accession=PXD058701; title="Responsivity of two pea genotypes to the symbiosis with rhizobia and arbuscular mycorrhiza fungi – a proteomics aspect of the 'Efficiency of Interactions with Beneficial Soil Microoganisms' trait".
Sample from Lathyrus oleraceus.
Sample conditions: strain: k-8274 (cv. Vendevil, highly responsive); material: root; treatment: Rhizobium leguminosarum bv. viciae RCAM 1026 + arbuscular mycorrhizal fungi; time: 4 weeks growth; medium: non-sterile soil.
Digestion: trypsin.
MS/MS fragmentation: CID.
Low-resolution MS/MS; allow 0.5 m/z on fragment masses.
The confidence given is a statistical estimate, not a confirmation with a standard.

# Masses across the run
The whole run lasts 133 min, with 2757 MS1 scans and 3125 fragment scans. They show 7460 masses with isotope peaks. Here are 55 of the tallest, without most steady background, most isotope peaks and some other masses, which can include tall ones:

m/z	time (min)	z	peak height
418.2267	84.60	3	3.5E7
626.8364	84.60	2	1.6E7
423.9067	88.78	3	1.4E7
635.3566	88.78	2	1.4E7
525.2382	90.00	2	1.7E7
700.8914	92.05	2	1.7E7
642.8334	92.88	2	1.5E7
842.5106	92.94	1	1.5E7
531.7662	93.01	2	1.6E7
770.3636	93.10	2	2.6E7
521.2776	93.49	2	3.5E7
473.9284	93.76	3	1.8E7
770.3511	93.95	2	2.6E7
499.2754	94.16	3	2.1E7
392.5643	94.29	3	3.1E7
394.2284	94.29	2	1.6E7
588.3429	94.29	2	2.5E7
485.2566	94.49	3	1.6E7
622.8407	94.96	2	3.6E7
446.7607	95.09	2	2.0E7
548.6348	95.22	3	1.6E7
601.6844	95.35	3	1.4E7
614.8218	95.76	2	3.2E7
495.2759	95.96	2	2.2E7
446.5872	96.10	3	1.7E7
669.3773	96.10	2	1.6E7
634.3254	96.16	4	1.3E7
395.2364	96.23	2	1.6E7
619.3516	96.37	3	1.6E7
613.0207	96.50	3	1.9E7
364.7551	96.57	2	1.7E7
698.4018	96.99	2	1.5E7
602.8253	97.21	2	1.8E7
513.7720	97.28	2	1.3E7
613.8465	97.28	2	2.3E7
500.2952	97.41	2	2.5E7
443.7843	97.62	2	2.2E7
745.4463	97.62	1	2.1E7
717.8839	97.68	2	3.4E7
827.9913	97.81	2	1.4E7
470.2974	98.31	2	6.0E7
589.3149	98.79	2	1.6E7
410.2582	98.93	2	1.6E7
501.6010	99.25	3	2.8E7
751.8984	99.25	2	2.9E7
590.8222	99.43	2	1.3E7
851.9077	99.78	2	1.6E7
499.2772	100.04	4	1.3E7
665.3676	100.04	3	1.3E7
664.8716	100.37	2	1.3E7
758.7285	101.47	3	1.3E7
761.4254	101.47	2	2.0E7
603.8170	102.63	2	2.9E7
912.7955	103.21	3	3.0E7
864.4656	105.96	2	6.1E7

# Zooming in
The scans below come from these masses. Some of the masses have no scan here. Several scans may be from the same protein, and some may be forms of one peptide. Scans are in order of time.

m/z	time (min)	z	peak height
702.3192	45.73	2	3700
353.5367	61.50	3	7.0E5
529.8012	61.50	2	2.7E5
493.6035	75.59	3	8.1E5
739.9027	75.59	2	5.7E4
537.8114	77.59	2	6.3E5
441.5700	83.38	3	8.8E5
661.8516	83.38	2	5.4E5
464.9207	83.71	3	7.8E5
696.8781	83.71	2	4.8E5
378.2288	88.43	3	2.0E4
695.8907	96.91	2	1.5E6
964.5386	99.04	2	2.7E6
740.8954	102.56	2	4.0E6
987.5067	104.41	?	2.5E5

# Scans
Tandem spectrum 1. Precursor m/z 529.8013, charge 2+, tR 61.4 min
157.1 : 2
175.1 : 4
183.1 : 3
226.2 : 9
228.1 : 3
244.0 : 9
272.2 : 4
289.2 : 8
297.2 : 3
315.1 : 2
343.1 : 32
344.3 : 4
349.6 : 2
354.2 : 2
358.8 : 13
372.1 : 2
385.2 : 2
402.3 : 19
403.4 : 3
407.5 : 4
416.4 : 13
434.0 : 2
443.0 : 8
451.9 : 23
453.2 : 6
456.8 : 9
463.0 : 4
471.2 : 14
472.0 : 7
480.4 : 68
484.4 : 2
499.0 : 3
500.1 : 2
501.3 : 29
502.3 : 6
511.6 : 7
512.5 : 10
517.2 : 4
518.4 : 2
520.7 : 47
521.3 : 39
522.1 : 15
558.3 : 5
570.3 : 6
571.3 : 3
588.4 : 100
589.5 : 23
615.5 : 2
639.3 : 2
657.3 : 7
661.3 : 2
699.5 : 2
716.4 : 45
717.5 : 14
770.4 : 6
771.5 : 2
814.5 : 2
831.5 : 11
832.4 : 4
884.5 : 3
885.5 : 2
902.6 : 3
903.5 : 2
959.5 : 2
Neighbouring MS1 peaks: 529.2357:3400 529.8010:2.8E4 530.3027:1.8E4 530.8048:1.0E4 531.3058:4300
Fragment assignments: 175.1 is y1; 289.2 is y2; 402.3 is y3; 501.3 is y4; 588.4 is y5; 716.4 is y6; 358.8 is y6(2+); 831.5 is y7; 416.4 is y7(2+); 902.6 is y8; 451.9 is y8(2+); 959.5 is y9; 480.4 is y9(2+); 228.1 is b3; 343.1 is b4; 471.2 is b5; 558.3 is b6; 657.3 is b7; 770.4 is b8; 272.2 is y2-NH3; 385.2 is y3-NH3; 570.3 is y5-H2O; 453.2 is b5-H2O; 639.3 is b7-H2O; 315.1 is a4; 520.7 is prec-H2O(2+); 403.4 is y3+i; 502.3 is y4+i; 589.5 is y5+i; 717.5 is y6+i; 771.5 is b8+i; 832.4 is y7+i; 903.5 is y8+i
Proposed peptides:
1. VGADKSVINR - 99%

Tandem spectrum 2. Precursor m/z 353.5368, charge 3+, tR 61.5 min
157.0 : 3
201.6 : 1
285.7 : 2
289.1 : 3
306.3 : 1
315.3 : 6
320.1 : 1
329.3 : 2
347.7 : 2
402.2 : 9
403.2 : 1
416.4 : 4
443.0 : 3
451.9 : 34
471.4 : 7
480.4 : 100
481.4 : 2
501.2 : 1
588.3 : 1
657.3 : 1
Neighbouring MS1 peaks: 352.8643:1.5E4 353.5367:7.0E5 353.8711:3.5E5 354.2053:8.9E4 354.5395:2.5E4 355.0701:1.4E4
The same neutral mass as scan 1, at another charge and at about the same time. Shared peaks include scan 1's b7, y2, y3, y5, y7(2+), y8(2+) and y9(2+).
Fragment assignments: 289.1 is y2; 402.2 is y3; 588.3 is y5; 416.4 is y7(2+); 451.9 is y8(2+); 480.4 is y9(2+); 657.3 is b7; 403.2 is y3+i
Proposed peptides:
1. VGADKSVINR - 99%

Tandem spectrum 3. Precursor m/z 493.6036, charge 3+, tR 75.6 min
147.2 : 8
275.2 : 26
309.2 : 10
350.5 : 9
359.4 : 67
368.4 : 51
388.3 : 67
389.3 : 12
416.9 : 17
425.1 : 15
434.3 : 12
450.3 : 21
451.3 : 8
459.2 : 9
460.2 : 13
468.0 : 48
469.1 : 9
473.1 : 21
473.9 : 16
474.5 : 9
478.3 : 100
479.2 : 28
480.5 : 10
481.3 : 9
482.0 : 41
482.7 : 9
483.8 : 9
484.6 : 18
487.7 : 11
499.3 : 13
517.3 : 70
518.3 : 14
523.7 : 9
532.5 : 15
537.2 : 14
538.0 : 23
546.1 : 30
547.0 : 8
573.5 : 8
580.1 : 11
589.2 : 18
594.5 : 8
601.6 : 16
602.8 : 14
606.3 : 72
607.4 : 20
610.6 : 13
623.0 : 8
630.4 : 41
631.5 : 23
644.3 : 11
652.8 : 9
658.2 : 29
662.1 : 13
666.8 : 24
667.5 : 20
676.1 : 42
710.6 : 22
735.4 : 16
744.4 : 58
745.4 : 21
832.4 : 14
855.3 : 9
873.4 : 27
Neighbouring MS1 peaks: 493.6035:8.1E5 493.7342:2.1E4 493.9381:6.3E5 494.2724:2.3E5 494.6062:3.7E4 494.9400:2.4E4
Fragment assignments: 147.2 is y1; 275.2 is y3; 388.3 is y4; 517.3 is y5; 630.4 is y6; 744.4 is y7; 873.4 is y8; 662.1 is y12(2+); 478.3 is b4; 606.3 is b5; 735.4 is b6; 368.4 is b6(2+); 425.1 is b7(2+); 482.0 is b8(2+); 546.1 is b9(2+); 666.8 is b12(2+); 499.3 is y5-H2O; 460.2 is b4-H2O; 359.4 is b6-H2O(2+); 487.7 is prec-H2O(3+); 389.3 is y4+i; 479.2 is b4+i; 518.3 is y5+i; 607.4 is b5+i; 745.4 is y7+i
Proposed peptides:
1. RGTYKENIEIGAK - 99%

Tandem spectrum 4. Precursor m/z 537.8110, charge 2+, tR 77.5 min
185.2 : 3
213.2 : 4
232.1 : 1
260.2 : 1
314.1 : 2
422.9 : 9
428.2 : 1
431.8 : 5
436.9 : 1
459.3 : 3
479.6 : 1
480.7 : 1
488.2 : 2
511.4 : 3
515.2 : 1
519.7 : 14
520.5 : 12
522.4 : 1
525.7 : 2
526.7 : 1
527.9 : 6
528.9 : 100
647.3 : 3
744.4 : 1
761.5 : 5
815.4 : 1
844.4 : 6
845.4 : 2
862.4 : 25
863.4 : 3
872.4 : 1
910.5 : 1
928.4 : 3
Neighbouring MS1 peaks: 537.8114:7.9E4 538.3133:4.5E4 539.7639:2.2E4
Fragment assignments: 459.3 is y4; 647.3 is y6; 761.5 is y7; 862.4 is y8; 431.8 is y8(2+); 488.2 is y9(2+); 213.2 is b2; 928.4 is b9; 844.4 is y8-H2O; 422.9 is y8-H2O(2+); 511.4 is b5-H2O; 185.2 is a2; 528.9 is prec-H2O(2+); 863.4 is y8+i
Proposed peptides:
1. VLTNTSAQIK - 99%

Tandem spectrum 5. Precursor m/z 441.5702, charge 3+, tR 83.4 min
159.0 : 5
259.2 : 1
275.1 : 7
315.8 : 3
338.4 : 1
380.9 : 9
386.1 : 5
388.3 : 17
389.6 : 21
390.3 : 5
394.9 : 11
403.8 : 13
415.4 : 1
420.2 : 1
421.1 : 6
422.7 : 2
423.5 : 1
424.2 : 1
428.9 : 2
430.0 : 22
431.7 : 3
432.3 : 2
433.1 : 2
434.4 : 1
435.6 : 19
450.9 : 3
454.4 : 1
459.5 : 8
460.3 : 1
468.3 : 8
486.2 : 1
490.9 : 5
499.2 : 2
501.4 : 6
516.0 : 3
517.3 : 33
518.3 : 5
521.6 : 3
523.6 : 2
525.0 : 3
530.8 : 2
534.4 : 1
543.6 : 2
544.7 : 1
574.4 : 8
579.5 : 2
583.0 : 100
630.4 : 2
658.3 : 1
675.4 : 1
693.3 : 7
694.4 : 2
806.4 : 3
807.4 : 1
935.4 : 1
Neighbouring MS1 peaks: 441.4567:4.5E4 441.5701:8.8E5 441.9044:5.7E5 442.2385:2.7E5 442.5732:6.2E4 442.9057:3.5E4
Against scan 3, the neutral mass is about 156.10 Da lighter. Recurring here: that scan's y3, y4, y5 and y6. Moved by the same mass, divided by the ion's charge: that scan's b8(2+) to 403.8 (b7(2+) here), b9(2+) to 468.3 (b8(2+) here).
Fragment assignments: 275.1 is y3; 388.3 is y4; 517.3 is y5; 630.4 is y6; 315.8 is y6(2+); 501.4 is y9(2+); 583.0 is y10(2+); 159.0 is b2; 693.3 is b6; 806.4 is b7; 403.8 is b7(2+); 935.4 is b8; 468.3 is b8(2+); 525.0 is b9(2+); 499.2 is y5-H2O; 394.9 is b7-H2O(2+); 435.6 is prec-H2O(3+); 518.3 is y5+i; 694.4 is b6+i; 807.4 is b7+i
Proposed peptides:
1. GTYKENIEIGAK - 99%

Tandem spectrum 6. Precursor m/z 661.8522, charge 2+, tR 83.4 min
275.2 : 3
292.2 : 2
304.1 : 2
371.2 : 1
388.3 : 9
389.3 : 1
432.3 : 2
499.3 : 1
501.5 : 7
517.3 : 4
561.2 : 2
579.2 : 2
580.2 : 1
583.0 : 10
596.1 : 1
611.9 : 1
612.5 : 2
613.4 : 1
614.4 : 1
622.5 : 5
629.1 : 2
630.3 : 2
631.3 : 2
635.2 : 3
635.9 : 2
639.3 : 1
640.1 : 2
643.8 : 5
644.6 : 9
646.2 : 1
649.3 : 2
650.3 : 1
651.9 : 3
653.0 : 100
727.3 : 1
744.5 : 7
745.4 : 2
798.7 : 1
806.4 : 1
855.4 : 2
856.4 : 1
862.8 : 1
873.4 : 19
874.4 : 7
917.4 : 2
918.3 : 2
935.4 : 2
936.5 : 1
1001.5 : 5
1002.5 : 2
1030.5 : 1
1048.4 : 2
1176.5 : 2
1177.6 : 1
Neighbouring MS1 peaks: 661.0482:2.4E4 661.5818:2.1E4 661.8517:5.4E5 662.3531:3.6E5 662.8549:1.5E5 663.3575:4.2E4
The same neutral mass as scan 5, at another charge and at about the same time. Shared peaks include scan 5's b7, b8, y3, y4, y5, y6, y9(2+) and y10(2+).
Fragment assignments: 275.2 is y3; 388.3 is y4; 517.3 is y5; 630.3 is y6; 744.5 is y7; 873.4 is y8; 1001.5 is y9; 501.5 is y9(2+); 583.0 is y10(2+); 579.2 is b5; 806.4 is b7; 935.4 is b8; 1048.4 is b9; 1176.5 is b11; 855.4 is y8-H2O; 917.4 is b8-H2O; 653.0 is prec-H2O(2+); 389.3 is y4+i; 580.2 is b5+i; 745.4 is y7+i; 874.4 is y8+i; 936.5 is b8+i; 1002.5 is y9+i; 1177.6 is b11+i
Proposed peptides:
1. GTYKENIEIGAK - 99%

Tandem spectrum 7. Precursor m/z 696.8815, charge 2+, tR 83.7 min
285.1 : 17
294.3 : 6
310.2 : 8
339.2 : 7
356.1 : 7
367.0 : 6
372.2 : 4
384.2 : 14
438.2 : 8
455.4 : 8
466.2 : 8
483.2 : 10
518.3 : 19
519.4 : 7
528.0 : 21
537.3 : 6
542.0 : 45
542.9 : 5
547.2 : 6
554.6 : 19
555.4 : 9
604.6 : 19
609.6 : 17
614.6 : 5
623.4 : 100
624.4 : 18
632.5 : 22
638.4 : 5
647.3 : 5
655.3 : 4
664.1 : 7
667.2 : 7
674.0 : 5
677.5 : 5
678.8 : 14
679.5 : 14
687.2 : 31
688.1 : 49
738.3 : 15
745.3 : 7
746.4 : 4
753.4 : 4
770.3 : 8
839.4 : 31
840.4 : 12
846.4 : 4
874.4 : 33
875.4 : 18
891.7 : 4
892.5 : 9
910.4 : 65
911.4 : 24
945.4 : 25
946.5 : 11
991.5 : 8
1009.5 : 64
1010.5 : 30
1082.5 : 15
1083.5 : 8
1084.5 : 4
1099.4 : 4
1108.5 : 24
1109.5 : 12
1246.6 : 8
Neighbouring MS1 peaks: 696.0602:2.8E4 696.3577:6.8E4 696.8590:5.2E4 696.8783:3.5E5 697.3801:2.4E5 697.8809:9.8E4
Fragment assignments: 294.3 is y2; 623.4 is y6; 738.3 is y7; 839.4 is y8; 910.4 is y9; 1009.5 is y10; 1108.5 is y11; 604.6 is y12(2+); 285.1 is b3; 384.2 is b4; 483.2 is b5; 655.3 is b7; 770.3 is b8; 1246.6 is b13; 991.5 is y10-H2O; 367.0 is b4-NH3; 466.2 is b5-NH3; 537.3 is b6-NH3; 638.4 is b7-NH3; 753.4 is b8-NH3; 1082.5 is b12-NH3; 455.4 is a5; 688.1 is prec-H2O(2+); 624.4 is y6+i; 840.4 is y8+i; 911.4 is y9+i; 1010.5 is y10+i; 1083.5 is b12-NH3+i; 1109.5 is y11+i
Proposed peptides:
1. ANVVVATDGSGKFK - 99%

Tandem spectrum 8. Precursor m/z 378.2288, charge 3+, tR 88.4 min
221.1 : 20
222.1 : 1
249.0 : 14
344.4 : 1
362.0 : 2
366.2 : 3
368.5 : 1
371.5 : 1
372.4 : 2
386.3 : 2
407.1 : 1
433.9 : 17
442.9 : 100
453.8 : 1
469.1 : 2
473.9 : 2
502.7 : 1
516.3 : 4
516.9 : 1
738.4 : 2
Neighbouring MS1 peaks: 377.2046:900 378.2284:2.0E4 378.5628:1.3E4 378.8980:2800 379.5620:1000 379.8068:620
Fragment assignments: 442.9 is y7(2+); 516.3 is y8(2+); 249.0 is b2; 433.9 is y7-H2O(2+); 221.1 is a2
Proposed peptides:
1. TFLGRPWKK - 60%
2. something else - 40%

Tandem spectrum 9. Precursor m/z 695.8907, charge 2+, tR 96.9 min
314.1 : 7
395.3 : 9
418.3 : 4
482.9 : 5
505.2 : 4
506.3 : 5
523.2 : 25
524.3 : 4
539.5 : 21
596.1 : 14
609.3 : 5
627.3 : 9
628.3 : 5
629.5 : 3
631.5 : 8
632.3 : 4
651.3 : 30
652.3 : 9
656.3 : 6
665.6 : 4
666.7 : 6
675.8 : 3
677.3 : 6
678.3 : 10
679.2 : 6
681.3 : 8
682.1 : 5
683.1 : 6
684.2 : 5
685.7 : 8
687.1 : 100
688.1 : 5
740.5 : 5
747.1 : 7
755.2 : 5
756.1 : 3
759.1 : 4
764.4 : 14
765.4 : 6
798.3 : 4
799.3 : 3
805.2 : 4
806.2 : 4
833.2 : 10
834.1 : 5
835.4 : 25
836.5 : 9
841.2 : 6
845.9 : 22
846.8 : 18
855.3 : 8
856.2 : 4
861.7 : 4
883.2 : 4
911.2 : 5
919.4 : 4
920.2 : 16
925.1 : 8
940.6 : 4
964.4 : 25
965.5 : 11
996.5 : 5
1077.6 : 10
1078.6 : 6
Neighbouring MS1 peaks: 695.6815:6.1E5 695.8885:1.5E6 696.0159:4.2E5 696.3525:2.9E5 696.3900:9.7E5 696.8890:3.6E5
Fragment assignments: 395.3 is y3; 523.2 is y4; 651.3 is y5; 764.4 is y6; 835.4 is y7; 964.4 is y8; 1077.6 is y9; 539.5 is y9(2+); 596.1 is y10(2+); 314.1 is b3; 627.3 is b6; 740.5 is b7; 996.5 is b9; 505.2 is y4-H2O; 609.3 is b6-H2O; 687.1 is prec-H2O(2+); 524.3 is y4+i; 652.3 is y5+i; 765.4 is y6+i; 836.5 is y7+i; 965.5 is y8+i; 1078.6 is y9+i
Proposed peptides:
1. EAIIEAIKQGYR - 99%

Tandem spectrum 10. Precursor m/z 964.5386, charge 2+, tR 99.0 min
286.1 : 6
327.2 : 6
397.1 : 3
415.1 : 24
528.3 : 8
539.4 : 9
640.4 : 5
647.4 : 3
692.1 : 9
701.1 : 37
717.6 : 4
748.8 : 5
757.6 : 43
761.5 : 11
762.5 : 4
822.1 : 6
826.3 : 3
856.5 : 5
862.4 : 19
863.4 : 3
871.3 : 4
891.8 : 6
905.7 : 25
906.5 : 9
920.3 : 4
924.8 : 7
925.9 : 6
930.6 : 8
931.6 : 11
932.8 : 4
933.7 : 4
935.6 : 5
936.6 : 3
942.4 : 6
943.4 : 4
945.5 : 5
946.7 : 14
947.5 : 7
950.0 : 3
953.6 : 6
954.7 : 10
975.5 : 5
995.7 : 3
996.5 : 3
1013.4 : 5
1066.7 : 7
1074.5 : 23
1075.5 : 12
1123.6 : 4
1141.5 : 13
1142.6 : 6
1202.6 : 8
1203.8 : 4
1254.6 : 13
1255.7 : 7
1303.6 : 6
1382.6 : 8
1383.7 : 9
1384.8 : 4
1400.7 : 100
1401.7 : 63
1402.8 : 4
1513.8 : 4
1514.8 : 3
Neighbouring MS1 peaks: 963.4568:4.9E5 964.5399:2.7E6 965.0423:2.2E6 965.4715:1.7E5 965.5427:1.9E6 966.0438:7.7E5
Relative to scan 4, this peptide measures about 853.46 Da heavier. Shared peaks include scan 4's y6, y7 and y8. Shifted by that mass: scan 4's b2 to 1066.7 (b10 here).
Fragment assignments: 647.4 is y6; 761.5 is y7; 862.4 is y8; 975.5 is y9; 1074.5 is y10; 1202.6 is y11; 1303.6 is y12; 1400.7 is y13; 701.1 is y13(2+); 1513.8 is y14; 757.6 is y14(2+); 822.1 is y15(2+); 286.1 is b3; 415.1 is b4; 528.3 is b5; 953.6 is b9; 1066.7 is b10; 1383.7 is y13-NH3; 397.1 is b4-H2O; 935.6 is b9-H2O; 692.1 is b13(2+) or y13-H2O(2+); 762.5 is y7+i; 863.4 is y8+i; 936.6 is b9-H2O+i; 1075.5 is y10+i; 1384.8 is y13-NH3+i; 1401.7 is y13+i; 1514.8 is y14+i
Proposed peptides:
1. [Acetyl]-GSVEIPTKVLTNTSAQIK - 99%

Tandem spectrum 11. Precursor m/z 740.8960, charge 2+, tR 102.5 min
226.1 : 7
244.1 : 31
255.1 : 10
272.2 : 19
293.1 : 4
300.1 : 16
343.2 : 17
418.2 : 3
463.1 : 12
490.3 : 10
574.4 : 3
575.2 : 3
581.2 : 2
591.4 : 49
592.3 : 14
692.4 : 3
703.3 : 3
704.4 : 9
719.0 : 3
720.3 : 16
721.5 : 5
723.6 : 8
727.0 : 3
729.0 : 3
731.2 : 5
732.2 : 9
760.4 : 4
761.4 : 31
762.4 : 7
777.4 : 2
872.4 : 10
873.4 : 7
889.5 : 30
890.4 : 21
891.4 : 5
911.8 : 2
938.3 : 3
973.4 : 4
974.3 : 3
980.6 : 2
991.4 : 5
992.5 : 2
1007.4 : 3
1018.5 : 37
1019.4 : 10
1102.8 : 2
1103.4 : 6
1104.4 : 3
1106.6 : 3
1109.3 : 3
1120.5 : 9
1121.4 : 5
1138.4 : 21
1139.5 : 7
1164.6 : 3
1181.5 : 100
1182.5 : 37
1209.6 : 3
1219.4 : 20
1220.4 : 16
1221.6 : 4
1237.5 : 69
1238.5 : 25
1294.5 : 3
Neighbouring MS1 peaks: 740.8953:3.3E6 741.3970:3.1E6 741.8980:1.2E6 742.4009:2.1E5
Fragment assignments: 244.1 is y2; 343.2 is y3; 490.3 is y4; 591.4 is y5; 704.4 is y6; 761.4 is y7; 889.5 is y8; 1018.5 is y9; 1181.5 is y10; 300.1 is b2; 463.1 is b3; 720.3 is b5; 777.4 is b6; 890.4 is b7; 991.4 is b8; 1138.4 is b9; 1237.5 is b10; 226.1 is y2-H2O; 1164.6 is y10-NH3; 575.2 is b4-NH3; 703.3 is b5-NH3; 760.4 is b6-NH3; 973.4 is b8-H2O; 1120.5 is b9-H2O; 1219.4 is b10-H2O; 272.2 is a2; 692.4 is a5; 1209.6 is a10; 872.4 is y8-NH3 or b7-H2O; 732.2 is prec-H2O(2+); 721.5 is b5+i; 762.4 is y7+i; 891.4 is b7+i; 974.3 is b8-H2O+i; 992.5 is b8+i; 1019.4 is y9+i; 1139.5 is b9+i; 1182.5 is y10+i; 1220.4 is b10-H2O+i; 1238.5 is b10+i
Proposed peptides:
1. WLYEQGITFVPK - 99%

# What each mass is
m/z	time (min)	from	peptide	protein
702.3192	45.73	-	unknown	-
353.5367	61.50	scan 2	VGADKSVINR	Pectinesterase (A0A9D4Y0A7)
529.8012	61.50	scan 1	VGADKSVINR	Pectinesterase (A0A9D4Y0A7)
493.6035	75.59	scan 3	RGTYKENIEIGAK	Pectinesterase (A0A9D4Y0A7)
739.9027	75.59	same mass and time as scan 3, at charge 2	RGTYKENIEIGAK	Pectinesterase (A0A9D4Y0A7)
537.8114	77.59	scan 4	VLTNTSAQIK	NADP-dependent oxidoreductase domain-containing protein (A0A9D4Y8Q0)
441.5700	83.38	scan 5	GTYKENIEIGAK	Pectinesterase (A0A9D4Y0A7)
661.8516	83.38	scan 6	GTYKENIEIGAK	Pectinesterase (A0A9D4Y0A7)
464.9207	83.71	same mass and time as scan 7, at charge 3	ANVVVATDGSGKFK	Pectinesterase (A0A9D4Y0A7)
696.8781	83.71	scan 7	ANVVVATDGSGKFK	Pectinesterase (A0A9D4Y0A7)
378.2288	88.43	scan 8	TFLGRPWKK (uncertain)	Pectinesterase (A0A9D4Y0A7), if the peptide is right
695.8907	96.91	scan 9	EAIIEAIKQGYR	NADP-dependent oxidoreductase domain-containing protein (A0A9D4Y8Q0)
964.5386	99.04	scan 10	[Acetyl]-GSVEIPTKVLTNTSAQIK	NADP-dependent oxidoreductase domain-containing protein (A0A9D4Y8Q0)
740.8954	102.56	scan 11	WLYEQGITFVPK	NADP-dependent oxidoreductase domain-containing protein (A0A9D4Y8Q0)
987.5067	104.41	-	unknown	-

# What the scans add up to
- Scans 1, 2, 3, 5, 6 and 7: 4 peptides of Pectinesterase (KIW84_034786, A0A9D4Y0A7). These scans cover residues 239-252, 275-287 and 351-360 of its 553 residues. Scan 8 may belong here too.
- Scans 4, 9, 10 and 11: 4 peptides of NADP-dependent oxidoreductase domain-containing protein (KIW84_020077, A0A9D4Y8Q0). These scans cover residues 2-19, 39-50 and 252-263 of its 314 residues.